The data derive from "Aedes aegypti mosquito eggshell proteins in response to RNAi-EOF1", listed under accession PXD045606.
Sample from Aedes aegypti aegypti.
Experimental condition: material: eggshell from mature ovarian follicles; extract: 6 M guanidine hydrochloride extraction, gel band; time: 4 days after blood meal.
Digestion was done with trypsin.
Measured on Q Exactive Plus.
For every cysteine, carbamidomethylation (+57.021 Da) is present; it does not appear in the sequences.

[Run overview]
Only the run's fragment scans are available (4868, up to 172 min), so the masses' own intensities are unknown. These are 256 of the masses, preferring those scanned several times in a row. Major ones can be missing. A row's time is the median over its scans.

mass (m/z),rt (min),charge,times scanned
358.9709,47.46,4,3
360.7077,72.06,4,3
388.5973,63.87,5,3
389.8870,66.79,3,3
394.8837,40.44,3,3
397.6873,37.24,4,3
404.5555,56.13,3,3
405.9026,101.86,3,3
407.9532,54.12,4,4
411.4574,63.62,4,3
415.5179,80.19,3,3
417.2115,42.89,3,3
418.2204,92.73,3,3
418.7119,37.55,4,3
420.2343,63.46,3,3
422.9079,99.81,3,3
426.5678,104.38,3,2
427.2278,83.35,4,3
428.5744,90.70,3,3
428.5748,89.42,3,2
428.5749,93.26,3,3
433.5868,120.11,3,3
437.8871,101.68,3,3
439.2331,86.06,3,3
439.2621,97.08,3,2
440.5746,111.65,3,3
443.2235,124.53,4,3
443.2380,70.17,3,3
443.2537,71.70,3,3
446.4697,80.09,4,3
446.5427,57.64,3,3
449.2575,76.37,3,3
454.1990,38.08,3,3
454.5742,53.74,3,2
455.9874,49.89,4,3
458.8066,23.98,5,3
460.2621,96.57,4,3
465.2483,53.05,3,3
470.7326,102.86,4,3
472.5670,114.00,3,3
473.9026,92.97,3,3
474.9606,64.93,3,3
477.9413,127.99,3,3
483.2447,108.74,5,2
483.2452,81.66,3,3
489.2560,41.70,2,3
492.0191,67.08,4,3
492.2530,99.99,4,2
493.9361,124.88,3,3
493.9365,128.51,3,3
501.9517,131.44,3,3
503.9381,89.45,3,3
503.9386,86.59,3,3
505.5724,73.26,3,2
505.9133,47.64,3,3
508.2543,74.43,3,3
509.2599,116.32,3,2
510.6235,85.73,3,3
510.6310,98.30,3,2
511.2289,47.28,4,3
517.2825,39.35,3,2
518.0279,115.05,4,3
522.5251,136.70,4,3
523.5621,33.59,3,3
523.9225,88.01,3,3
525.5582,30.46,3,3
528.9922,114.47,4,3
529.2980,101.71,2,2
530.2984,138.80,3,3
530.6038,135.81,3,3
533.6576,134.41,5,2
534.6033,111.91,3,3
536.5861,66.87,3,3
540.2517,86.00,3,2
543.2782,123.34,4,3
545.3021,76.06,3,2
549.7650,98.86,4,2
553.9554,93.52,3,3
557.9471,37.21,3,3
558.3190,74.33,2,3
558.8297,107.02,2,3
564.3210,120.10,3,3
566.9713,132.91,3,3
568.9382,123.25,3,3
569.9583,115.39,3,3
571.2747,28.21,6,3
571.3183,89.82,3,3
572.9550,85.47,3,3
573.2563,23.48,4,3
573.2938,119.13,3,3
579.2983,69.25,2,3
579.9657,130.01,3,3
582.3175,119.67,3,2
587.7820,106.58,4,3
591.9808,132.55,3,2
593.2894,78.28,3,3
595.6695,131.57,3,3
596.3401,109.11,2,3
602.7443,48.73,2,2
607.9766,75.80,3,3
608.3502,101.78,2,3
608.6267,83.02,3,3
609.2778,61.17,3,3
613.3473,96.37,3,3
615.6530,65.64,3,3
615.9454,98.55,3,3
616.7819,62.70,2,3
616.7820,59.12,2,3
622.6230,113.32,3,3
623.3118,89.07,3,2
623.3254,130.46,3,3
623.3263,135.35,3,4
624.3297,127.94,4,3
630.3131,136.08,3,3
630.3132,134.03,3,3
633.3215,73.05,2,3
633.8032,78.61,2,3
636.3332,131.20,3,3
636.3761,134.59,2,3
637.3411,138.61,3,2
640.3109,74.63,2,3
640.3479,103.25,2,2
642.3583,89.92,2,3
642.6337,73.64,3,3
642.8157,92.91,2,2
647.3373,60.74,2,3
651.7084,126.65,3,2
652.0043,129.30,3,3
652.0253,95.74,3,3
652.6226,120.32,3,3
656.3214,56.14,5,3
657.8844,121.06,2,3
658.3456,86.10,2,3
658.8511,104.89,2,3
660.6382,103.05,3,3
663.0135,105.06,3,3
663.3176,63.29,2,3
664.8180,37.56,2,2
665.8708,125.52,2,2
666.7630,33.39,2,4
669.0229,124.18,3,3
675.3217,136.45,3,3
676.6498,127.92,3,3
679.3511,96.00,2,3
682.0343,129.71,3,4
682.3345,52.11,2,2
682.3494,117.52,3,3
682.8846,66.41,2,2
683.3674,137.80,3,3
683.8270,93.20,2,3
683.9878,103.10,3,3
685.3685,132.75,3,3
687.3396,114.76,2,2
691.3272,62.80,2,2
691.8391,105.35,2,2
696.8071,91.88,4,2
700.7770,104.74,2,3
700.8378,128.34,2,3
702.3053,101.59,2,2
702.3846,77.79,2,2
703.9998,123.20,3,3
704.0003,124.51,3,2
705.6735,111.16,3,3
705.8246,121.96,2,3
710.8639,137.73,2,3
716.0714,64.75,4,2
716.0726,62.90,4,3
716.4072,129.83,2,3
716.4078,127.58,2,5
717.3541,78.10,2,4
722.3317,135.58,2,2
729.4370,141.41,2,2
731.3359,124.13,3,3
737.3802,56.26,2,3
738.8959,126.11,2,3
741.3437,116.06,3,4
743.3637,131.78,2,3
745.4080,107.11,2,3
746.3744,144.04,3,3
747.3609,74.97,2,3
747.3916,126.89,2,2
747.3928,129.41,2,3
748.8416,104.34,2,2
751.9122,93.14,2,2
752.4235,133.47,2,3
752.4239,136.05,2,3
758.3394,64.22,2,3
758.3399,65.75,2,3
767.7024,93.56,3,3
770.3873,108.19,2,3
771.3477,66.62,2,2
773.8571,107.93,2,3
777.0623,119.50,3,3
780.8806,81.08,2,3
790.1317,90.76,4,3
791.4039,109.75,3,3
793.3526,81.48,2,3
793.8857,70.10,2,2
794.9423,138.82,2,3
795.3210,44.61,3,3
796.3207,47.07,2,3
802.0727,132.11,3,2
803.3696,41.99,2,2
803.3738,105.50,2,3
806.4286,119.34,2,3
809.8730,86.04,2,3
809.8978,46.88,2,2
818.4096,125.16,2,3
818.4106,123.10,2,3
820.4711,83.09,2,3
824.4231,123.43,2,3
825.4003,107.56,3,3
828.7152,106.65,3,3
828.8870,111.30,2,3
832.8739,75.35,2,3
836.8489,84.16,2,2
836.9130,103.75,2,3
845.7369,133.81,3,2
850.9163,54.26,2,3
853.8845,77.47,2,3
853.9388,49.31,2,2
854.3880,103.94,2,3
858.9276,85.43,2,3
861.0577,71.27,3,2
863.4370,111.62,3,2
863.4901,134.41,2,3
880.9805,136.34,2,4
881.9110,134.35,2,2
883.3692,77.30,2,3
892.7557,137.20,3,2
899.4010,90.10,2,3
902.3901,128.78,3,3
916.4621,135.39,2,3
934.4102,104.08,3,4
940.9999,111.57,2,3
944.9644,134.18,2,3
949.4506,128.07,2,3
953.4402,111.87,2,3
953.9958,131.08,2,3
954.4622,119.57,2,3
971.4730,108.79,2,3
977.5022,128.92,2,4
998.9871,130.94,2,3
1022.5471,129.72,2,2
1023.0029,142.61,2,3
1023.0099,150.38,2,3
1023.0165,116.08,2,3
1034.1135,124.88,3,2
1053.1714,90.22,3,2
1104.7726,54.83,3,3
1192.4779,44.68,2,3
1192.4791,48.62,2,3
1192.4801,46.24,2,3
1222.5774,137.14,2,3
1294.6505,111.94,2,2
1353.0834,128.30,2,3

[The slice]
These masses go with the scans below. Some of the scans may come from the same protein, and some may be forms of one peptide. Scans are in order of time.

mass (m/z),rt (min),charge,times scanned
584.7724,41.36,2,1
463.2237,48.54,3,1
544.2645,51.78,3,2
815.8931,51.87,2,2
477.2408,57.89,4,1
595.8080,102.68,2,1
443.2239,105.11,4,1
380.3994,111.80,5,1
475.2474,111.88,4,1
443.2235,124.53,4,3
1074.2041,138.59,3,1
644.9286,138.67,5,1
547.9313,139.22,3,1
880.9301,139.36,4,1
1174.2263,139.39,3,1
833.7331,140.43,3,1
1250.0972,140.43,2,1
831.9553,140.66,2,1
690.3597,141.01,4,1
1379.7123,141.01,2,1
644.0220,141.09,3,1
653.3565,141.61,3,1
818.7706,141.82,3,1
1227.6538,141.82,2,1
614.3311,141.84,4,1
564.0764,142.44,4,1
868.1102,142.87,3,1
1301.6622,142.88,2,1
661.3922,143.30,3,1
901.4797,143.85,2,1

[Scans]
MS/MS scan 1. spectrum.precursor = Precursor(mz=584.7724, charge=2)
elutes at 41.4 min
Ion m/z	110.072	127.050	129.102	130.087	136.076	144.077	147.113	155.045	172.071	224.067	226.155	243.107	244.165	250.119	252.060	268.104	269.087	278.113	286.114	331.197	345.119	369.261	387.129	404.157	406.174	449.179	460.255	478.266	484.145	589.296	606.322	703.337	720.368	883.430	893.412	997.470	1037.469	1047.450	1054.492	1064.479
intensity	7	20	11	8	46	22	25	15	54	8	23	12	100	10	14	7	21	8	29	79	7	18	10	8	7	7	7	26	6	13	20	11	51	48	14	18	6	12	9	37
Proposed peptides:
1. NGNYNQFSPK [very high]
Fragment ions: y1 147.113 | y2 244.165 | y3 331.197 | y4 478.266 | y5 606.322 | y6 720.368 | y7 883.430 | y8 997.470 | y9 1054.492 | b2 172.071 | b3 286.114 | b4 449.179 | y1-H2O 129.102 | y1-NH3 130.087 | y2-H2O 226.155 | y4-H2O 460.255 | y5-NH3 589.296 | y6-NH3 703.337 | y9-NH3 1037.469 | b2-NH3 155.045 | b3-H2O 268.104 | b3-NH3 269.087 | a2 144.077 | internal NQ 243.107 | internal NY-CO 250.119 | internal NY 278.113 | internal YNQ 406.174 | imm(Y) 136.076

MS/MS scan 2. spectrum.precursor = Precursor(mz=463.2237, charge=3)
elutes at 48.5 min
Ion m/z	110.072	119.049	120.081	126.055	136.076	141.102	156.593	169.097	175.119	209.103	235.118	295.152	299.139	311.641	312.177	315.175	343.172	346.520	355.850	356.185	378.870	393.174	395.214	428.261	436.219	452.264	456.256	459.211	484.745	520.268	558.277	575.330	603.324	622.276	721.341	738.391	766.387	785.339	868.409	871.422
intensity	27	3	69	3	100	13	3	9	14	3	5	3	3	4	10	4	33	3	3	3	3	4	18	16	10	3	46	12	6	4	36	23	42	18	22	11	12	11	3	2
Proposed peptides:
1. RGELFYYM[Oxidation]HR [very high]
Fragment ions: y1 175.119 | y2 312.177 | y2++ 156.593 | y3 459.211 | y4 622.276 | y4++ 311.641 | y5 785.339 | y5++ 393.174 | b3 343.172 | b4 456.256 | b5 603.324 | b6 766.387 | y2-NH3 295.152 | y3-CH4SO 395.214 | y4-CH4SO 558.277 | y5-CH4SO 721.341 | y6-CH4SO 868.409 | a3 315.175 | a4 428.261 | a5 575.330 | a6 738.391 | imm(H) 110.072 | imm(F) 120.081 | imm(Y) 136.076

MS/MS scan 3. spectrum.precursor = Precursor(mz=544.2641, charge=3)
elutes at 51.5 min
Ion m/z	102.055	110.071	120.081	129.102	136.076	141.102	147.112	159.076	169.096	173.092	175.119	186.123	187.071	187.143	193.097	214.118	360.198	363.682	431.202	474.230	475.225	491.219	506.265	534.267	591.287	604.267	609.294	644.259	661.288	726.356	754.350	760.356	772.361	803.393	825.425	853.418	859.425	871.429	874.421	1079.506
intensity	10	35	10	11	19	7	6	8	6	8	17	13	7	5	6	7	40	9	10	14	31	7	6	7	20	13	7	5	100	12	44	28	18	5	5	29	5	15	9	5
Proposed peptides:
1. EAITHGYVVGEDGQR [very high]
Fragment ions: y1 175.119 | y3 360.198 | y4 475.225 | y5 604.267 | y6 661.288 | y7 760.356 | y8 859.425 | y10 1079.506 | b6 609.294 | b7 772.361 | b8 871.429 | y6-NH3 644.259 | b5-H2O 534.267 | b6-H2O 591.287 | b7-H2O 754.350 | b8-H2O 853.418 | a1 102.055 | a2 173.092 | internal GE-CO 159.076 | internal GE 187.071 | imm(H) 110.071 | imm(Y) 136.076

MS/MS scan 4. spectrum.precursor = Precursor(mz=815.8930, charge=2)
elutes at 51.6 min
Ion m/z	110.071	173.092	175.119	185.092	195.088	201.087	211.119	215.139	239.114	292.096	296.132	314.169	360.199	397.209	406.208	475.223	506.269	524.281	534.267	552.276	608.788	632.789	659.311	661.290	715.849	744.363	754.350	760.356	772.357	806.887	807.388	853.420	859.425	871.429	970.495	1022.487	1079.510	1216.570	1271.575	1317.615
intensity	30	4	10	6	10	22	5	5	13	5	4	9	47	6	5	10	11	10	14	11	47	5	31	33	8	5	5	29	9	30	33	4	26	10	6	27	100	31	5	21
The same neutral mass as scan 3, in a different charge state and at about the same time. The peaks in common include that scan's b8, y1, y3, y4, y6, y7, y8 and y10.
Proposed peptides:
1. EAITHGYVVGEDGQR [very high]
Fragment ions: y1 175.119 | y3 360.199 | y4 475.223 | y6 661.290 | y7 760.356 | y8 859.425 | y9 1022.487 | y10 1079.510 | y11 1216.570 | y11++ 608.788 | y12 1317.615 | y12++ 659.311 | y13++ 715.849 | b2 201.087 | b3 314.169 | b5 552.276 | b7 772.357 | b8 871.429 | b9 970.495 | b4-H2O 397.209 | b5-H2O 534.267 | b7-H2O 754.350 | b8-H2O 853.420 | a2 173.092 | a5 524.281 | a7 744.363 | prec-H2O++ 806.887 | internal HG 195.088 | internal TH-CO 211.119 | internal IT 215.139 | internal TH 239.114 | internal THG 296.132 | imm(H) 110.071 | prec-H2O++ M+1 807.388

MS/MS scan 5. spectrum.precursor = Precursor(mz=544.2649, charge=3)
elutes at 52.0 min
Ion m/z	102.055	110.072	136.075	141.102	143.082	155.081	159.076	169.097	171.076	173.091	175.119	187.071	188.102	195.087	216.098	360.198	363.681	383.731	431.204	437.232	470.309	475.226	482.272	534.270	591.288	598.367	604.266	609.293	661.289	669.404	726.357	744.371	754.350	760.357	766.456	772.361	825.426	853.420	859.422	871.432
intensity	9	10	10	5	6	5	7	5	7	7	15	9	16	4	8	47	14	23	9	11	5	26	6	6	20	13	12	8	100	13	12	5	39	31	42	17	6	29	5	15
The same neutral mass as scan 4, at another charge and at about the same time. Shared peaks include scan 4's b7, b8, y1, y3, y4, y6, y7 and y8.
Proposed peptides:
1. EAITHGYVVGEDGQR [very high]
Fragment ions: y1 175.119 | y3 360.198 | y4 475.226 | y5 604.266 | y6 661.289 | y7 760.357 | y8 859.422 | b6 609.293 | b7 772.361 | b8 871.432 | b5-H2O 534.270 | b6-H2O 591.288 | b7-H2O 754.350 | b8-H2O 853.420 | a1 102.055 | a2 173.091 | a7 744.371 | internal GE-CO 159.076 | internal GE 187.071 | internal HG 195.087 | imm(H) 110.072 | imm(Y) 136.075

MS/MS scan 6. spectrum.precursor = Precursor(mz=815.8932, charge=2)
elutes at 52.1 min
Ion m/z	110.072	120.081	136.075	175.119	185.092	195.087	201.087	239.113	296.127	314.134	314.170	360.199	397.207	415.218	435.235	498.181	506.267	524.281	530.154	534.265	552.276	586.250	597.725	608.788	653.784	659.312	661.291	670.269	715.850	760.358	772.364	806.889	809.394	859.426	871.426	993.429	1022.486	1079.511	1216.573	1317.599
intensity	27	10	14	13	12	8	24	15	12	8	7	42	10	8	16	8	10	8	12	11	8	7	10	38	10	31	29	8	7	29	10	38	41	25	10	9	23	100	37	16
The same precursor as scan 4. Recurring here: scan 4's y7, y8, y9, y10, y11, y11++, y12++ and y13++.
Proposed peptides:
1. EAITHGYVVGEDGQR [very high]
Fragment ions: y1 175.119 | y3 360.199 | y6 661.291 | y7 760.358 | y8 859.426 | y9 1022.486 | y10 1079.511 | y11 1216.573 | y11++ 608.788 | y12++ 659.312 | y13++ 715.850 | b2 201.087 | b3 314.170 | b4 415.218 | b5 552.276 | b7 772.364 | b8 871.426 | b4-H2O 397.207 | b5-H2O 534.265 | a5 524.281 | prec-H2O++ 806.889 | internal HG 195.087 | internal TH 239.113 | imm(H) 110.072 | imm(Y) 136.075

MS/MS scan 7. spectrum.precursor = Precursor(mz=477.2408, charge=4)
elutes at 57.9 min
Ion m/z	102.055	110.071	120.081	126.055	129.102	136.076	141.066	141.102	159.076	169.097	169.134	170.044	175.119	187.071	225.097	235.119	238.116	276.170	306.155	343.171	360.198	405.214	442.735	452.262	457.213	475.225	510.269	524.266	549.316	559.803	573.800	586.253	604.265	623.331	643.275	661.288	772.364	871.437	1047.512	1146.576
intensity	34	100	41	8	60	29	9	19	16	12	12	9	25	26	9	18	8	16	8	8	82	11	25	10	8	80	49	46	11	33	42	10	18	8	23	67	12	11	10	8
Relative to scan 5, the neutral mass is about 275.16 Da heavier. Recurring here: scan 5's y1, y3, y4, y5 and y6. Moved by the same mass: scan 5's b7 to 1047.512 (b9 here).
Proposed peptides:
1. FKEAITHGYVVGEDGQR [very high]
Fragment ions: y1 175.119 | y3 360.198 | y4 475.225 | y4++ 238.116 | y5 604.265 | y6 661.288 | b2 276.170 | b3 405.214 | b8++ 442.735 | b9 1047.512 | b9++ 524.266 | b10++ 573.800 | b11++ 623.331 | y3-NH3 343.171 | y4-H2O 457.213 | y5-H2O 586.253 | y6-H2O 643.275 | internal GE-CO 159.076 | internal GE 187.071 | imm(E) 102.055 | imm(H) 110.071 | imm(F) 120.081 | imm(Y) 136.076

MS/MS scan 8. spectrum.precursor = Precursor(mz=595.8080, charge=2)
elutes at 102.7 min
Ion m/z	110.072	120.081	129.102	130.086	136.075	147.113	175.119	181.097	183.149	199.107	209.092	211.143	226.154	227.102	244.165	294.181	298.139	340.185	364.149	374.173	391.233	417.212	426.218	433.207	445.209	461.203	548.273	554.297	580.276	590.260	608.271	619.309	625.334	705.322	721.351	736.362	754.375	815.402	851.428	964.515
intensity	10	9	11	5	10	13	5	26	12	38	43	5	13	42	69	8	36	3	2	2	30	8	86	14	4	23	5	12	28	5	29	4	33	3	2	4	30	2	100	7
Proposed peptides:
1. EPIPEAYFPK [very high]
Fragment ions: y1 147.113 | y2 244.165 | y3 391.233 | y4 554.297 | y5 625.334 | y6 754.375 | y7 851.428 | y7++ 426.218 | y8 964.515 | b2 227.102 | b3 340.185 | y1-H2O 129.102 | y1-NH3 130.086 | y2-H2O 226.154 | y6-H2O 736.362 | y7-H2O++ 417.212 | b2-H2O 209.092 | b5-H2O 548.273 | b6-H2O 619.309 | a2 199.107 | internal PI-CO 183.149 | internal PI 211.143 | internal PEA 298.139 | internal EAY 364.149 | internal PEAY 461.203 | internal PEAYF 608.271 | internal PEAYFP 705.322 | imm(F) 120.081 | imm(Y) 136.075

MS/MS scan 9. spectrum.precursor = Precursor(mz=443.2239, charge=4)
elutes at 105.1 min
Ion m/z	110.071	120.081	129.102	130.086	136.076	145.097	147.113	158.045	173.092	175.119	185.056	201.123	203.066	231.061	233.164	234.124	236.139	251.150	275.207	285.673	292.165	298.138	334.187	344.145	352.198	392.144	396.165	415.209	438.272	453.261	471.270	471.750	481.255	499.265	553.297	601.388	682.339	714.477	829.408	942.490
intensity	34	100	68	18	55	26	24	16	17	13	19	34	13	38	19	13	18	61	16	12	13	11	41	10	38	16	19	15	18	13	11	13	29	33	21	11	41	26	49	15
Proposed peptides:
1. LHTFVDDLFEDYKK [very high]
Fragment ions: y1 147.113 | y2 275.207 | y3 438.272 | y4 553.297 | y5 682.339 | y6 829.408 | y6++ 415.209 | y7 942.490 | y7++ 471.750 | b2 251.150 | b3 352.198 | b4 499.265 | y1-H2O 129.102 | y1-NH3 130.086 | b3-H2O 334.187 | b4-H2O 481.255 | a4 471.270 | internal DD-CO 203.066 | internal DD 231.061 | internal YK 292.165 | internal DDL 344.145 | internal FED 392.144 | imm(H) 110.071 | imm(F) 120.081 | imm(Y) 136.076

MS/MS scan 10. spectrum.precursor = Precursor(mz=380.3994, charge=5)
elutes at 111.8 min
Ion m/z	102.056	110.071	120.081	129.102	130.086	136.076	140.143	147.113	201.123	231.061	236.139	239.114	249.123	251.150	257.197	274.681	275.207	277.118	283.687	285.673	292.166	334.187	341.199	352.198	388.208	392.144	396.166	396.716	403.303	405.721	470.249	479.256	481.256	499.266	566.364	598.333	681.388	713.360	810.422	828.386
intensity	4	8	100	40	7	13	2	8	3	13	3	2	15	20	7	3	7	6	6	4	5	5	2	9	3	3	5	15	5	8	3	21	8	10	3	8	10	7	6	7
Relative to scan 9, this peptide measures about 128.09 Da heavier. Shared peaks include that scan's b2, b3, b4, y1 and y2. Shifted by that mass, divided by the ion's charge: that scan's y3 to 566.364 (y4 here), y4 to 681.388 (y5 here), y6++ to 479.256 (y7++ here).
Proposed peptides:
1. LHTFVDDLFEDYKKK [very high]
Fragment ions: y1 147.113 | y2 275.207 | y3 403.303 | y4 566.364 | y4++ 283.687 | y5 681.388 | y5++ 341.199 | y6++ 405.721 | y7++ 479.256 | b2 251.150 | b3 352.198 | b4 499.266 | b5 598.333 | b6 713.360 | b7 828.386 | y1-H2O 129.102 | y1-NH3 130.086 | y2-H2O 257.197 | y6-H2O++ 396.716 | y7-H2O++ 470.249 | b3-H2O 334.187 | b4-H2O 481.256 | internal DD 231.061 | internal HT 239.114 | internal TF 249.123 | internal FE 277.118 | internal YK 292.166 | internal FED 392.144 | imm(E) 102.056 | imm(H) 110.071 | imm(F) 120.081 | imm(Y) 136.076

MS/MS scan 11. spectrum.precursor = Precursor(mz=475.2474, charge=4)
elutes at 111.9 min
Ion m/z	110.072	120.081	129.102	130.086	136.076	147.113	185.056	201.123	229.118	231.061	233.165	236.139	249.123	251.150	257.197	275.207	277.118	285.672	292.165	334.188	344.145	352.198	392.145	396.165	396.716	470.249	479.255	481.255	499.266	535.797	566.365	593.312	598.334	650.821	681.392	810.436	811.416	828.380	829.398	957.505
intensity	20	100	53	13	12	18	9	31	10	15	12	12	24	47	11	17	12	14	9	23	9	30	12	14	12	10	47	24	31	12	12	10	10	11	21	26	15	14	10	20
The same neutral mass as scan 10, at another charge and at about the same time. The peaks in common include that scan's b4, b5, b7, y1, y2, y4, y5 and y7++.
Proposed peptides:
1. LHTFVDDLFEDYKKK [very high]
Fragment ions: y1 147.113 | y2 275.207 | y4 566.365 | y5 681.392 | y6 810.436 | y7 957.505 | y7++ 479.255 | y8++ 535.797 | y9++ 593.312 | y10++ 650.821 | b2 251.150 | b3 352.198 | b4 499.266 | b5 598.334 | b7 828.380 | y1-H2O 129.102 | y1-NH3 130.086 | y2-H2O 257.197 | y6-H2O++ 396.716 | y7-H2O++ 470.249 | b3-H2O 334.188 | b4-H2O 481.255 | internal DL-CO 201.123 | internal DL 229.118 | internal DD 231.061 | internal TF 249.123 | internal FE 277.118 | internal YK 292.165 | internal DDL 344.145 | internal FED 392.145 | imm(H) 110.072 | imm(F) 120.081 | imm(Y) 136.076

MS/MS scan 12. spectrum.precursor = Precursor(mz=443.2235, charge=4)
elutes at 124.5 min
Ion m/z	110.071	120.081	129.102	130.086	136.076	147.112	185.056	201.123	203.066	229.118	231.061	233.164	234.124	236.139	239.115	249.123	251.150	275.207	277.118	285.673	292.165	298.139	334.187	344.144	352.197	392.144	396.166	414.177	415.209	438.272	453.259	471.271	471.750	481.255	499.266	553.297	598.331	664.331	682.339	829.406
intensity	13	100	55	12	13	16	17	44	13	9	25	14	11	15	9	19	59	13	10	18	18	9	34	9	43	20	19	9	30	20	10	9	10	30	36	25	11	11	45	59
Same precursor as scan 9, but 19 min later. Recurring here: scan 9's y1, y2, y3, y4, y5, y6, y6++ and y7++.
Proposed peptides:
1. LHTFVDDLFEDYKK [very high]
Fragment ions: y1 147.112 | y2 275.207 | y3 438.272 | y4 553.297 | y5 682.339 | y6 829.406 | y6++ 415.209 | y7++ 471.750 | b2 251.150 | b3 352.197 | b4 499.266 | b5 598.331 | y1-H2O 129.102 | y1-NH3 130.086 | y5-H2O 664.331 | b3-H2O 334.187 | b4-H2O 481.255 | a4 471.271 | internal DL-CO 201.123 | internal DD-CO 203.066 | internal DL 229.118 | internal DD 231.061 | internal HT 239.115 | internal TF 249.123 | internal FE 277.118 | internal YK 292.165 | internal DDL 344.144 | internal FED 392.144 | imm(H) 110.071 | imm(F) 120.081 | imm(Y) 136.076

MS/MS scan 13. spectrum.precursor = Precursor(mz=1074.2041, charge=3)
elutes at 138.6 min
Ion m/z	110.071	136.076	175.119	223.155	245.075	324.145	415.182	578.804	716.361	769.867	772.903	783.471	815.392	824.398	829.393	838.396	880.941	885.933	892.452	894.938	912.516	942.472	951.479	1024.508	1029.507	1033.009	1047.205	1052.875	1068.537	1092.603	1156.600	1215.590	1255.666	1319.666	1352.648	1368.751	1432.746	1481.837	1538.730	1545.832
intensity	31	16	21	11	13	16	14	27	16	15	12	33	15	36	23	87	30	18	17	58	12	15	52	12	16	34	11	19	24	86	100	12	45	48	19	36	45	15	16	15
Proposed peptides:
1. EDIGINLHHWHWHIIYPM[Oxidation]EGPIEIVR [very high]
Fragment ions: y1 175.119 | y7 783.471 | y8 912.516 | y10 1156.600 | y10++ 578.804 | y11 1319.666 | y12 1432.746 | y13 1545.832 | b2 245.075 | b4 415.182 | b8 892.452 | b9 1029.507 | b10 1215.590 | b11 1352.648 | b12 1538.730 | b12++ 769.867 | b13++ 838.396 | b14++ 894.938 | b15++ 951.479 | b16++ 1033.009 | y10-CH4SO 1092.603 | y11-CH4SO 1255.666 | y12-CH4SO 1368.751 | y13-CH4SO 1481.837 | b13-H2O++ 829.393 | b14-H2O++ 885.933 | b15-H2O++ 942.472 | b16-NH3++ 1024.508 | prec-CH4SO+++ 1052.875 | prec-NH3+++ 1068.537 | internal HW 324.145 | imm(H) 110.071 | imm(Y) 136.076

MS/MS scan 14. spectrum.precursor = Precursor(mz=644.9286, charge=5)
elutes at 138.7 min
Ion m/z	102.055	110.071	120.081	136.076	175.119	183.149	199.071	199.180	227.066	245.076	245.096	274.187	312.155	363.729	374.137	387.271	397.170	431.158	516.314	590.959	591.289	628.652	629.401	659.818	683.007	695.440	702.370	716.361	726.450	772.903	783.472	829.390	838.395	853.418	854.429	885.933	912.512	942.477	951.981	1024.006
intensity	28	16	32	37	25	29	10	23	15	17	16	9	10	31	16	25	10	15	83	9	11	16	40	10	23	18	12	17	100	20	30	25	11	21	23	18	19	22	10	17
The same neutral mass as scan 13, at another charge and at about the same time. Shared peaks include scan 13's b2, b13++, y1, y7 and y8.
Proposed peptides:
1. EDIGINLHHWHWHIIYPM[Oxidation]EGPIEIVR [high]
Fragment ions: y1 175.119 | y2 274.187 | y3 387.271 | y4 516.314 | y5 629.401 | y6 726.450 | y6++ 363.729 | y7 783.472 | y8 912.512 | b2 245.076 | b13++ 838.395 | b2-H2O 227.066 | b4-H2O 397.170 | b13-H2O++ 829.390 | b14-H2O++ 885.933 | b15-H2O++ 942.477 | b16-H2O++ 1024.006 | a1 102.055 | internal PM[Oxidation] 245.096 | internal PM[Oxidation]E 374.137 | internal PM[Oxidation]EG 431.158 | imm(H) 110.071 | imm(Y) 136.076

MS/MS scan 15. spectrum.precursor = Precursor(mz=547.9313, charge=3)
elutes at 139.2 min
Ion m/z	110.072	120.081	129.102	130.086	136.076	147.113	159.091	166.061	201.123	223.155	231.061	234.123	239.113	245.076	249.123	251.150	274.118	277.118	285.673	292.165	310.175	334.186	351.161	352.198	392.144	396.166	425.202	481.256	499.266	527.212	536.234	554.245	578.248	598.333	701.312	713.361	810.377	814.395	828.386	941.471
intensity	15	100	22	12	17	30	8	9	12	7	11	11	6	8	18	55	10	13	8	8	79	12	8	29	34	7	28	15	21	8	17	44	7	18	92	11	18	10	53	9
Compared with scan 12, the neutral mass is about 128.09 Da lighter. The peaks in common include that scan's b2, b3, b4, b5 and y1. Shifted by that mass, divided by the ion's charge: that scan's y3 to 310.175 (y2 here), y4 to 425.202 (y3 here), y5 to 554.245 (y4 here), y6 to 701.312 (y5 here), y6++ to 351.161 (y5++ here).
Proposed peptides:
1. LHTFVDDLFEDYK [very high]
Fragment ions: y1 147.113 | y2 310.175 | y3 425.202 | y4 554.245 | y5 701.312 | y5++ 351.161 | y6 814.395 | b2 251.150 | b3 352.198 | b4 499.266 | b5 598.333 | b6 713.361 | b7 828.386 | b8 941.471 | y1-H2O 129.102 | y1-NH3 130.086 | y2-H2O 292.165 | y4-H2O 536.234 | b3-H2O 334.186 | b4-H2O 481.256 | b7-H2O 810.377 | a2 223.155 | internal DD 231.061 | internal HT 239.113 | internal ED 245.076 | internal TF 249.123 | internal FE 277.118 | internal FED 392.144 | imm(H) 110.072 | imm(F) 120.081 | imm(Y) 136.076

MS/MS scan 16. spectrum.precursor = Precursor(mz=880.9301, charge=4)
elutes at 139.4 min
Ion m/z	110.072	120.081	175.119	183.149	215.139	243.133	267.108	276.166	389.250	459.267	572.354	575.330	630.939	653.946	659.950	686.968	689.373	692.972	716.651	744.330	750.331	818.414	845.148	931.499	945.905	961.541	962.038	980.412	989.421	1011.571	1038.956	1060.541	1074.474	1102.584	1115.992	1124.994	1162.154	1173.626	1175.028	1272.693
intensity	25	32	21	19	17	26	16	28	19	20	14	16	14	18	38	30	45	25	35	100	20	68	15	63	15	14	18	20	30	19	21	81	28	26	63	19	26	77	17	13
Proposed peptides:
1. HENAVM[Oxidation]THVNRPEDEDSVATVLEIENWITR [high]
Fragment ions: y1 175.119 | y2 276.166 | y3 389.250 | y4 575.330 | y5 689.373 | y6 818.414 | y7 931.499 | y8 1060.541 | y9 1173.626 | y10 1272.693 | b2 267.108 | b16++ 945.905 | b16+++ 630.939 | b17++ 989.421 | b17+++ 659.950 | b18++ 1038.956 | b18+++ 692.972 | b19++ 1074.474 | b19+++ 716.651 | b20++ 1124.994 | b20+++ 750.331 | b17-H2O++ 980.412 | b20-H2O++ 1115.992 | internal IT 215.139 | internal LE 243.133 | imm(H) 110.072

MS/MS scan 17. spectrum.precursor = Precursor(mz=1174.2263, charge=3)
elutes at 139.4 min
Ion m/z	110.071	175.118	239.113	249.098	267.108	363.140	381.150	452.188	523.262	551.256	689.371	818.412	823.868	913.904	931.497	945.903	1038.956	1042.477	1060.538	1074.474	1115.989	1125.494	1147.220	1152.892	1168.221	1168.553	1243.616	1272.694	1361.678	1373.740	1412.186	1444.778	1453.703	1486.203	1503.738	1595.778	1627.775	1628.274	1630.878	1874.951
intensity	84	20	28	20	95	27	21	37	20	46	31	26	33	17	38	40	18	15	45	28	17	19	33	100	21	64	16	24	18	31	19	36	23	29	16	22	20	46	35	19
Same neutral mass as scan 16, in a different charge state and at about the same time. The peaks in common include that scan's b18++, b19++, y1, y5, y6, y7, y8 and y10.
Proposed peptides:
1. HENAVM[Oxidation]THVNRPEDEDSVATVLEIENWITR [very high]
Fragment ions: y1 175.118 | y5 689.371 | y6 818.412 | y7 931.497 | y8 1060.538 | y10 1272.694 | y11 1373.740 | y12 1444.778 | y14 1630.878 | y16 1874.951 | y21++ 1243.616 | y23++ 1361.678 | y24++ 1412.186 | y28++ 1627.775 | b2 267.108 | b3 381.150 | b4 452.188 | b5 551.256 | b14++ 823.868 | b16++ 945.903 | b18++ 1038.956 | b19++ 1074.474 | y28-CH4SO++ 1595.778 | b2-H2O 249.098 | b3-H2O 363.140 | b20-H2O++ 1115.989 | a2 239.113 | a5 523.262 | prec-CH4SO+++ 1152.892 | prec-H2O+++ 1168.221 | prec-NH3+++ 1168.553 | imm(H) 110.071 | y28++ M+1 1628.274

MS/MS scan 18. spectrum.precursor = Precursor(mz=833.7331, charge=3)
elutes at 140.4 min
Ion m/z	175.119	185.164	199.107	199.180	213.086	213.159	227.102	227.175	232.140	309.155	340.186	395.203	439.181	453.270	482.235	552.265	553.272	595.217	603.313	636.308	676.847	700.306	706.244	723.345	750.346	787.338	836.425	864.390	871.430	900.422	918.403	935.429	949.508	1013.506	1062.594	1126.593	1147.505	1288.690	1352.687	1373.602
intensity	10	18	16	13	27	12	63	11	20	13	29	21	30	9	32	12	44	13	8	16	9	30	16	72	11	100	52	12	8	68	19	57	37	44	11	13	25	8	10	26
Proposed peptides:
1. LVQDFM[Oxidation]NAPDPEILLSM[Oxidation]ASYGR [very high]
Fragment ions: y1 175.119 | y2 232.140 | y3 395.203 | y4 482.235 | y5 553.272 | y6 700.306 | y7 787.338 | y8 900.422 | y9 1013.506 | y10 1126.593 | y12 1352.687 | y12++ 676.847 | b2 213.159 | b5 603.313 | b6 750.346 | b7 864.390 | b8 935.429 | b10 1147.505 | b12 1373.602 | y6-CH4SO 636.308 | y7-CH4SO 723.345 | y8-CH4SO 836.425 | y9-CH4SO 949.508 | y10-CH4SO 1062.594 | y12-CH4SO 1288.690 | b8-CH4SO 871.430 | b8-NH3 918.403 | a2 185.164 | internal PE-CO 199.107 | internal IL-CO 199.180 | internal PD 213.086 | internal PE 227.102 | internal IL 227.175 | internal PEI 340.186 | internal PDPE 439.181 | internal PEIL 453.270 | internal PDPEI 552.265

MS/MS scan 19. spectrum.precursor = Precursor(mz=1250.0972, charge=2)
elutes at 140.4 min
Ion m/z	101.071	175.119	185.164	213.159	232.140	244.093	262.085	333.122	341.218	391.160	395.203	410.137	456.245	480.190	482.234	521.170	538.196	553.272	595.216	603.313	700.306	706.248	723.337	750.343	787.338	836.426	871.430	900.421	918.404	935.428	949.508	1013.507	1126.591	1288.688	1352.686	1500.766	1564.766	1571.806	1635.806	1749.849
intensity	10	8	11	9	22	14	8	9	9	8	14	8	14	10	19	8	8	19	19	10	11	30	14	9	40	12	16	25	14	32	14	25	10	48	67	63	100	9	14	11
The same neutral mass as scan 18, at another charge and at about the same time. Shared peaks include that scan's y4, y5, y6, y7, y8, y9, y10 and y12.
Proposed peptides:
1. LVQDFM[Oxidation]NAPDPEILLSM[Oxidation]ASYGR [very high]
Fragment ions: y1 175.119 | y2 232.140 | y3 395.203 | y4 482.234 | y5 553.272 | y6 700.306 | y7 787.338 | y8 900.421 | y9 1013.507 | y10 1126.591 | y12 1352.686 | y14 1564.766 | y15 1635.806 | y16 1749.849 | b2 213.159 | b3 341.218 | b4 456.245 | b5 603.313 | b6 750.343 | b8 935.428 | y7-CH4SO 723.337 | y8-CH4SO 836.426 | y9-CH4SO 949.508 | y12-CH4SO 1288.688 | y14-CH4SO 1500.766 | y15-CH4SO 1571.806 | b8-CH4SO 871.430 | b8-NH3 918.404 | a2 185.164 | internal QD 244.093 | internal M[Oxidation]N 262.085 | internal M[Oxidation]NA 333.122 | internal QDF 391.160 | internal DFM[Oxidation] 410.137 | internal FM[Oxidation]NA 480.190 | internal QDFM[Oxidation] 538.196 | imm(Q) 101.071

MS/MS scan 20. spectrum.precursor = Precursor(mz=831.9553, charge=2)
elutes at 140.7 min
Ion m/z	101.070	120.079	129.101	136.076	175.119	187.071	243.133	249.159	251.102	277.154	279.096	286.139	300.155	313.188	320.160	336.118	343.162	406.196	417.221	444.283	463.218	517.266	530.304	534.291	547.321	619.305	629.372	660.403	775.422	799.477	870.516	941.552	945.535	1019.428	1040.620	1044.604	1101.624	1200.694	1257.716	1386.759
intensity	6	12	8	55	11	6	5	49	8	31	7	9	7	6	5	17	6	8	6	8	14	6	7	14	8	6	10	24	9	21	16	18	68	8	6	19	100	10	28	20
Proposed peptides:
1. YLEGVGVIGDIATSIR [very high]
Fragment ions: y1 175.119 | y5 547.321 | y6 660.403 | y9 945.535 | y10 1044.604 | y11 1101.624 | y12 1200.694 | y13 1257.716 | y14 1386.759 | b2 277.154 | b3 406.196 | b4 463.218 | b6 619.305 | a2 249.159 | internal EG 187.071 | internal LE 243.133 | internal EGV 286.139 | internal LEG 300.155 | internal GVGV 313.188 | internal EGVG 343.162 | imm(Y) 136.076

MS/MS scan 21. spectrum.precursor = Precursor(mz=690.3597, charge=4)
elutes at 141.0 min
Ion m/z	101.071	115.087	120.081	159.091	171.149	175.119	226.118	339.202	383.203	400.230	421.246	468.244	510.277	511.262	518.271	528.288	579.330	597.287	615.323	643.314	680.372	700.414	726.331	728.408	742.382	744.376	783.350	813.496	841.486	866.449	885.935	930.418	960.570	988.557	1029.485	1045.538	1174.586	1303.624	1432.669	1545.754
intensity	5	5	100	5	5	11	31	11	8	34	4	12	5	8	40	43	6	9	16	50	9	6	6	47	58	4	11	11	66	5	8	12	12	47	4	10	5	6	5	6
Proposed peptides:
1. RFVDPLLFPQLEEEGFVVDQPQR [very high]
Fragment ions: y1 175.119 | y3 400.230 | y4 528.288 | y5 643.314 | y6 742.382 | y9 1045.538 | y10 1174.586 | y11 1303.624 | y12 1432.669 | y13 1545.754 | y15++ 885.935 | b4 518.271 | b5 615.323 | b6 728.408 | b7 841.486 | b7++ 421.246 | b8 988.557 | y3-NH3 383.203 | y4-H2O 510.277 | y4-NH3 511.262 | a6 700.414 | a7 813.496 | a8 960.570 | internal PQ 226.118 | internal PQL 339.202 | internal PQLE 468.244 | internal PQLEE 597.287 | internal PQLEEE 726.331 | imm(Q) 101.071 | imm(F) 120.081

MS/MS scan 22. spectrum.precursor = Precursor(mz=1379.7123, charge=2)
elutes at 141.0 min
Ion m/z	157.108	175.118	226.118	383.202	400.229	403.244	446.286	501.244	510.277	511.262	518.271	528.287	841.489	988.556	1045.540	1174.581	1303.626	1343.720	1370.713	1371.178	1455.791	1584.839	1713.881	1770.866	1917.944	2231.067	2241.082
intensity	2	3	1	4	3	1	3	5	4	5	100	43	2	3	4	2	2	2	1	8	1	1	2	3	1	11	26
The same neutral mass as scan 21, in a different charge state and at about the same time. The peaks in common include that scan's b7, b8, y1, y3, y4, y9, y10 and y11.
Proposed peptides:
1. RFVDPLLFPQLEEEGFVVDQPQR [very high]
Fragment ions: y1 175.118 | y3 400.229 | y4 528.287 | y9 1045.540 | y10 1174.581 | y11 1303.626 | y15 1770.866 | b3 403.244 | b4 518.271 | b7 841.489 | b8 988.556 | b12 1455.791 | b13 1584.839 | b14 1713.881 | y1-H2O 157.108 | y3-NH3 383.202 | y4-H2O 510.277 | y4-NH3 511.262 | b4-NH3 501.244 | prec-H2O++ 1370.713 | internal PQ 226.118

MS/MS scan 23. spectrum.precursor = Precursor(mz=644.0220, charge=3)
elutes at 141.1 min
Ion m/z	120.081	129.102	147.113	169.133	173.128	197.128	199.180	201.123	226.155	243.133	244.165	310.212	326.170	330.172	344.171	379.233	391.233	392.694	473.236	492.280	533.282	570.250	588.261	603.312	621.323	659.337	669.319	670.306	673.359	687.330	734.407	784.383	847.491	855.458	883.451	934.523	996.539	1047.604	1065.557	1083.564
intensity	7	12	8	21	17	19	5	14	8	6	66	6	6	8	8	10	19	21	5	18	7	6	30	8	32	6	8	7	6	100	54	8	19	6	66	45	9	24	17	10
Proposed peptides:
1. KDTQDVPVLSLLETFPK [very high]
Fragment ions: y1 147.113 | y2 244.165 | y3 391.233 | y4 492.280 | y5 621.323 | y6 734.407 | y7 847.491 | y8 934.523 | y9 1047.604 | b4 473.236 | b5 588.261 | b6 687.330 | b6++ 344.171 | b7 784.383 | b7++ 392.694 | b8 883.451 | b9 996.539 | b10 1083.564 | y1-H2O 129.102 | y2-H2O 226.155 | y5-H2O 603.312 | b5-H2O 570.250 | b6-H2O 669.319 | b6-NH3 670.306 | b10-H2O 1065.557 | b10-H2O++ 533.282 | a6 659.337 | a8 855.458 | internal VP-CO 169.133 | internal LS-CO 173.128 | internal VP 197.128 | internal LS 201.123 | internal LE 243.133 | internal PVL 310.212 | imm(F) 120.081

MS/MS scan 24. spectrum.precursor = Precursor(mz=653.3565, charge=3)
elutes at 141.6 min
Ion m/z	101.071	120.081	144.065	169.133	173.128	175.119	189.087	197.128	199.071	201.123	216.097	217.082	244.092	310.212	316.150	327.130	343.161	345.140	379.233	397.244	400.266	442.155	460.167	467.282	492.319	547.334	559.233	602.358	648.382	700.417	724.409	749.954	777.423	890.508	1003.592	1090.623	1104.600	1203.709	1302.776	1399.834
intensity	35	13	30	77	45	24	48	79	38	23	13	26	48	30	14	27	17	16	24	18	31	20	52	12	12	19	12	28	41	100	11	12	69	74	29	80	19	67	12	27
Proposed peptides:
1. DTQDVPVLSLLETFPKR [very high]
Fragment ions: y1 175.119 | y3 400.266 | y4 547.334 | y5 648.382 | y6 777.423 | y7 890.508 | y8 1003.592 | y9 1090.623 | y10 1203.709 | y10++ 602.358 | y11 1302.776 | y12 1399.834 | y12++ 700.417 | y13++ 749.954 | b2 217.082 | b3 345.140 | b4 460.167 | b5 559.233 | b2-H2O 199.071 | b3-H2O 327.130 | b4-H2O 442.155 | a2 189.087 | internal VP-CO 169.133 | internal LS-CO 173.128 | internal VP 197.128 | internal LS 201.123 | internal QD-CO 216.097 | internal QD 244.092 | internal PVL 310.212 | internal QDV 343.161 | internal PVLS 397.244 | imm(Q) 101.071 | imm(F) 120.081

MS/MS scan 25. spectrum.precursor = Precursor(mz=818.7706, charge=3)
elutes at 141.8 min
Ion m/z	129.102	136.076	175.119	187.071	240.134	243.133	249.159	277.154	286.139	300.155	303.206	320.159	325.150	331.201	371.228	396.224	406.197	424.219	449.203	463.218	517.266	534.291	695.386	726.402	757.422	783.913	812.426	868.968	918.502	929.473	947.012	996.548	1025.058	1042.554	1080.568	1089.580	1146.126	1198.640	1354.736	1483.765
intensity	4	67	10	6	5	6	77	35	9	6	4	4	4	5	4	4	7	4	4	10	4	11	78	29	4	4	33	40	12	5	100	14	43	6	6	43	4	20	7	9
Relative to scan 20, this peptide measures about 791.39 Da heavier. Recurring here: scan 20's b2, b3, b4 and y1.
Proposed peptides:
1. YLEGVGVIGDIATSIRDPIFYR [very high]
Fragment ions: y1 175.119 | y5 695.386 | y12++ 726.402 | y13++ 783.913 | y14++ 812.426 | y15++ 868.968 | y16++ 918.502 | y17++ 947.012 | y18++ 996.548 | y19++ 1025.058 | y20++ 1089.580 | y21++ 1146.126 | b2 277.154 | b3 406.197 | b4 463.218 | y20-H2O++ 1080.568 | a2 249.159 | internal EG 187.071 | internal LE 243.133 | internal EGV 286.139 | internal LEG 300.155 | imm(Y) 136.076

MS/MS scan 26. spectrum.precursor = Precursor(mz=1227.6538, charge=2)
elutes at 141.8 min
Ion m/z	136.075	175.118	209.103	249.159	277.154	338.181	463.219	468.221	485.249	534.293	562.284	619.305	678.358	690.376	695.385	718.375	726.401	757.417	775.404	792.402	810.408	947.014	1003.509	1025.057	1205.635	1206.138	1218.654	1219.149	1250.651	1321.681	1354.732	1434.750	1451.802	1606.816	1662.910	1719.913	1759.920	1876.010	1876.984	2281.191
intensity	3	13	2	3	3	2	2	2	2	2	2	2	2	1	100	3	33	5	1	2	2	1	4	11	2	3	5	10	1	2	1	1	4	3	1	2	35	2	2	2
The same neutral mass as scan 25, at another charge and at about the same time. The peaks in common include scan 25's b2, b4, y1, y5, y12++, y17++ and y19++.
Proposed peptides:
1. YLEGVGVIGDIATSIRDPIFYR [very high]
Fragment ions: y1 175.118 | y2 338.181 | y3 485.249 | y5 695.385 | y6 810.408 | y12 1451.802 | y12++ 726.401 | y17++ 947.014 | y19++ 1025.057 | b2 277.154 | b4 463.219 | b5 562.284 | b6 619.305 | b7 718.375 | b10 1003.509 | b17 1759.920 | y3-NH3 468.221 | y5-NH3 678.358 | y6-H2O 792.402 | y10-NH3 1250.651 | y11-NH3 1321.681 | y13-NH3++ 775.404 | y14-NH3 1606.816 | y15-NH3 1719.913 | a2 249.159 | a5 534.293 | a7 690.376 | prec-H2O++ 1218.654 | prec-NH3++ 1219.149 | imm(Y) 136.075

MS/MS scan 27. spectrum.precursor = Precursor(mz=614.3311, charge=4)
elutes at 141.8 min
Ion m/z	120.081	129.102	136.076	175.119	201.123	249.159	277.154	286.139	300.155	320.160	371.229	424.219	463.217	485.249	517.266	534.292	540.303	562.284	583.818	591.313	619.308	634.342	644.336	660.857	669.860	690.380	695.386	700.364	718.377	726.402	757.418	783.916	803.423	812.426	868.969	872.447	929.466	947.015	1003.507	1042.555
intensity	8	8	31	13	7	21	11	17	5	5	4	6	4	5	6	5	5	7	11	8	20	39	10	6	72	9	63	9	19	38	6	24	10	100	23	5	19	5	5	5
Same neutral mass as scan 26, at another charge and at about the same time. The peaks in common include scan 26's b6, b7, b10, y1, y3, y5, y12++ and y17++.
Proposed peptides:
1. YLEGVGVIGDIATSIRDPIFYR [very high]
Fragment ions: y1 175.119 | y3 485.249 | y5 695.386 | y8++ 540.303 | y9++ 583.818 | y10++ 634.342 | y11++ 669.860 | y12++ 726.402 | y13++ 783.916 | y14++ 812.426 | y15++ 868.969 | y17++ 947.015 | b2 277.154 | b4 463.217 | b5 562.284 | b6 619.308 | b7 718.377 | b10 1003.507 | y11-H2O++ 660.857 | y14-H2O++ 803.423 | b7-H2O 700.364 | a2 249.159 | a5 534.292 | a6 591.313 | a7 690.380 | internal SI 201.123 | internal EGV 286.139 | internal LEG 300.155 | imm(F) 120.081 | imm(Y) 136.076

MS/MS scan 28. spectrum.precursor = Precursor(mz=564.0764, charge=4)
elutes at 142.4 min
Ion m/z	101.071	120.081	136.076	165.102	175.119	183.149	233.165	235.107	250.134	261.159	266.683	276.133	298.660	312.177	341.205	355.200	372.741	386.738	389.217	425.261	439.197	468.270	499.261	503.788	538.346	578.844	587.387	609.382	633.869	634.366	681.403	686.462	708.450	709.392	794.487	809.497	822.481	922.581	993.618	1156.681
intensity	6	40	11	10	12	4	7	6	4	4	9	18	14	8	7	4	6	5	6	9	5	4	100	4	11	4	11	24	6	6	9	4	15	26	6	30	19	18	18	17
Proposed peptides:
1. DRLNPLLFQYALTVALLHR [very high]
Fragment ions: y1 175.119 | y2 312.177 | y3 425.261 | y4 538.346 | y5 609.382 | y6 708.450 | y7 809.497 | y8 922.581 | y9 993.618 | y10 1156.681 | y10++ 578.844 | b4 499.261 | b4++ 250.134 | b5++ 298.660 | b6 709.392 | b6++ 355.200 | b7 822.481 | y4-NH3++ 261.159 | y11-H2O++ 633.869 | y11-NH3++ 634.366 | a6 681.403 | a7 794.487 | internal YA 235.107 | internal FQ 276.133 | internal LFQ 389.217 | internal FQY 439.197 | imm(Q) 101.071 | imm(F) 120.081 | imm(Y) 136.076

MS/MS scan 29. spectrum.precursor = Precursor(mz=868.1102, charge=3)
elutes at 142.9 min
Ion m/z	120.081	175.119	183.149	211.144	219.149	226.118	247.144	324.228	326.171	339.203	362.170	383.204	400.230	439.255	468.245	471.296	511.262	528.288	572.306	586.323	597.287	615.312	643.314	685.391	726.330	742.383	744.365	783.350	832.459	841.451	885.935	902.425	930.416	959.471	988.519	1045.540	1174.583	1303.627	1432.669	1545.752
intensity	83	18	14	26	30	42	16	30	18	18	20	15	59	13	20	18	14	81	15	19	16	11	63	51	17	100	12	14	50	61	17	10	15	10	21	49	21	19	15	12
Compared with scan 21, the neutral mass is about 156.10 Da lighter. Recurring here: that scan's y5, y6, y9, y10, y11, y12, y13 and y15++. Shifted by that mass: scan 21's b4 to 362.170 (b3 here), b6 to 572.306 (b5 here), b7 to 685.391 (b6 here), b8 to 832.459 (b7 here).
Proposed peptides:
1. FVDPLLFPQLEEEGFVVDQPQR [very high]
Fragment ions: y1 175.119 | y3 400.230 | y4 528.288 | y5 643.314 | y6 742.383 | y7 841.451 | y8 988.519 | y9 1045.540 | y10 1174.583 | y11 1303.627 | y12 1432.669 | y13 1545.752 | y15++ 885.935 | y16++ 959.471 | b2 247.144 | b3 362.170 | b5 572.306 | b6 685.391 | b7 832.459 | y3-NH3 383.204 | y4-NH3 511.262 | a2 219.149 | internal PL-CO 183.149 | internal PL 211.144 | internal PQ 226.118 | internal PLL 324.228 | internal DPL 326.171 | internal PQL 339.203 | internal DPLL 439.255 | internal PQLE 468.245 | internal PLLF 471.296 | internal PQLEE 597.287 | internal PQLEEE 726.330 | imm(F) 120.081

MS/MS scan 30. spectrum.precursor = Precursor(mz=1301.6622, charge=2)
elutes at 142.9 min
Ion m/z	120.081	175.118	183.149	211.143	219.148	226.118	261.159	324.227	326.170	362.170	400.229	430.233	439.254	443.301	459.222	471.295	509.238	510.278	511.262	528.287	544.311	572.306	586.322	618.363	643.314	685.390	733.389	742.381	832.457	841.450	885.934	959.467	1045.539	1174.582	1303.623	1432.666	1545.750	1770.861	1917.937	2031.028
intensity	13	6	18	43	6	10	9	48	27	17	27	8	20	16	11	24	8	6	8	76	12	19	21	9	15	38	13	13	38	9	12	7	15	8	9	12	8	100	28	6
Same neutral mass as scan 29, in a different charge state and at about the same time. Recurring here: scan 29's y7, y9, y10, y11, y12, y13, y15++ and y16++.
Proposed peptides:
1. FVDPLLFPQLEEEGFVVDQPQR [very high]
Fragment ions: y1 175.118 | y3 400.229 | y4 528.287 | y5 643.314 | y6 742.381 | y7 841.450 | y9 1045.539 | y10 1174.582 | y11 1303.623 | y12 1432.666 | y13 1545.750 | y15 1770.861 | y15++ 885.934 | y16 1917.937 | y16++ 959.467 | y17 2031.028 | b3 362.170 | b4 459.222 | b5 572.306 | b6 685.390 | b7 832.457 | y4-H2O 510.278 | y4-NH3 511.262 | a2 219.148 | a5 544.311 | internal PL-CO 183.149 | internal PL 211.143 | internal PQ 226.118 | internal LF 261.159 | internal PLL 324.227 | internal DPL 326.170 | internal DPLL 439.254 | internal PLLF 471.295 | imm(F) 120.081

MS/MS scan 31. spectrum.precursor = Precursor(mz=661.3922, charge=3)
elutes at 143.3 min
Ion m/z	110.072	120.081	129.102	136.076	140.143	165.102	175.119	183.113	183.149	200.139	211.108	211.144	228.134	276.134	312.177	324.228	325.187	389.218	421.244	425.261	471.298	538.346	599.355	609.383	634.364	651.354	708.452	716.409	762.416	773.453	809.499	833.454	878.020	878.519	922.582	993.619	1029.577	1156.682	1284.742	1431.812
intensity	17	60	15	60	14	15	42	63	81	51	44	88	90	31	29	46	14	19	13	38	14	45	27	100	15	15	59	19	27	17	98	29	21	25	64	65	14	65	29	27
Against scan 28, this peptide measures about 271.12 Da lighter. Recurring here: that scan's y3, y4, y5, y6, y7, y8, y9 and y10. Shifted by that mass: scan 28's b4 to 228.134 (b2 here).
Proposed peptides:
1. LNPLLFQYALTVALLHR [very high]
Fragment ions: y1 175.119 | y2 312.177 | y3 425.261 | y4 538.346 | y5 609.383 | y6 708.452 | y7 809.499 | y8 922.582 | y9 993.619 | y10 1156.682 | y11 1284.742 | y12 1431.812 | y12++ 716.409 | y15++ 878.020 | b2 228.134 | b3 325.187 | y11-NH3++ 634.364 | b2-NH3 211.108 | b4-NH3 421.244 | a2 200.139 | internal PL-CO 183.149 | internal PL 211.144 | internal FQ 276.134 | internal PLL 324.228 | internal LFQ 389.218 | internal PLLF 471.298 | internal PLLFQ 599.355 | internal PLLFQY 762.416 | imm(H) 110.072 | imm(F) 120.081 | imm(Y) 136.076 | y15++ M+1 878.519

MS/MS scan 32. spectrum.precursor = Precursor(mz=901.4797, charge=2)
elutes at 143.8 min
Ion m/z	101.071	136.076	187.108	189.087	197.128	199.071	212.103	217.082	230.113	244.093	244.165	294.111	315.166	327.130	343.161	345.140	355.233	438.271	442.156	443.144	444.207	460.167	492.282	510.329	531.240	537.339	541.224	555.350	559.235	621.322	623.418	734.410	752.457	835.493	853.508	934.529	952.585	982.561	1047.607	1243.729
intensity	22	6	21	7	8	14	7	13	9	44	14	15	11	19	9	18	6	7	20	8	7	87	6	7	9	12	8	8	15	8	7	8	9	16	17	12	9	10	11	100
Against scan 23, the neutral mass is about 128.10 Da lighter. Recurring here: scan 23's y2, y4, y5, y6, y8 and y9. Moved by the same mass: that scan's b4 to 345.140 (b3 here), b5 to 460.167 (b4 here), b6 to 559.235 (b5 here).
Proposed peptides:
1. DTQDVPVLSLLETFPK [very high]
Fragment ions: y2 244.165 | y4 492.282 | y5 621.322 | y6 734.410 | y8 934.529 | y9 1047.607 | y11 1243.729 | b2 217.082 | b3 345.140 | b4 460.167 | b5 559.235 | b2-H2O 199.071 | b3-H2O 327.130 | b4-H2O 442.156 | b4-NH3 443.144 | b5-H2O 541.224 | a2 189.087 | a5 531.240 | internal VP 197.128 | internal TQ-H2O 212.103 | internal TQ 230.113 | internal QD 244.093 | internal QDV 343.161 | internal TQDV 444.207 | internal PVLSL 510.329 | imm(Q) 101.071

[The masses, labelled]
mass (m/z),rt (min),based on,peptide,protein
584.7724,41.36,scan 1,NGNYNQFSPK,PPO5
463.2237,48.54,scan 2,RGELFYYM[Oxidation]HR,PPO5
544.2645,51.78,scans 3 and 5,EAITHGYVVGEDGQR,PPO5
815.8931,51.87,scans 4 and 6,EAITHGYVVGEDGQR,PPO5
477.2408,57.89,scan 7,FKEAITHGYVVGEDGQR,PPO5
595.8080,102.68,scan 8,EPIPEAYFPK,PPO5
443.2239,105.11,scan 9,LHTFVDDLFEDYKK,PPO5
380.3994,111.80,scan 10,LHTFVDDLFEDYKKK,PPO5
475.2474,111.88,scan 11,LHTFVDDLFEDYKKK,PPO5
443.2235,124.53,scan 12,LHTFVDDLFEDYKK,PPO5
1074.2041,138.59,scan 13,EDIGINLHHWHWHIIYPM[Oxidation]EGPIEIVR,PPO5
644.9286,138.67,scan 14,EDIGINLHHWHWHIIYPM[Oxidation]EGPIEIVR,PPO5
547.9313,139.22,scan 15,LHTFVDDLFEDYK,PPO5
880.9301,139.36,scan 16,HENAVM[Oxidation]THVNRPEDEDSVATVLEIENWITR,PPO5
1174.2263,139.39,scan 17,HENAVM[Oxidation]THVNRPEDEDSVATVLEIENWITR,PPO5
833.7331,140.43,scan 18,LVQDFM[Oxidation]NAPDPEILLSM[Oxidation]ASYGR,PPO5
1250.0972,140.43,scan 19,LVQDFM[Oxidation]NAPDPEILLSM[Oxidation]ASYGR,PPO5
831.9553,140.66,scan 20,YLEGVGVIGDIATSIR,PPO5
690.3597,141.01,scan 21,RFVDPLLFPQLEEEGFVVDQPQR,PPO5
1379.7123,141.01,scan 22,RFVDPLLFPQLEEEGFVVDQPQR,PPO5
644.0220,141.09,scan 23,KDTQDVPVLSLLETFPK,PPO5
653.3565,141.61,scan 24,DTQDVPVLSLLETFPKR,PPO5
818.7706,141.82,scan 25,YLEGVGVIGDIATSIRDPIFYR,PPO5
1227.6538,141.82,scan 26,YLEGVGVIGDIATSIRDPIFYR,PPO5
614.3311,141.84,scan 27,YLEGVGVIGDIATSIRDPIFYR,PPO5
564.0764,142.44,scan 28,DRLNPLLFQYALTVALLHR,PPO5
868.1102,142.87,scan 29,FVDPLLFPQLEEEGFVVDQPQR,PPO5
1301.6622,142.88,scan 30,FVDPLLFPQLEEEGFVVDQPQR,PPO5
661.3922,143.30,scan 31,LNPLLFQYALTVALLHR,PPO5
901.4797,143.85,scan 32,DTQDVPVLSLLETFPK,PPO5

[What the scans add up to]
- Scans 1, 2, 3, 4, 5, 6, 7, 8, 9, 10, 11, 12, 13, 14, 15, 16, 17, 18, 19, 20, 21, 22, 23, 24, 25, 26, 27, 28, 29, 30, 31 and 32: 20 peptides of AAEL013492-PA (PPO5, Q16IZ1). These scans cover residues 78-87, 95-175, 200-225, 229-238, 264-273, 287-333 and 382-418 of its 685 residues.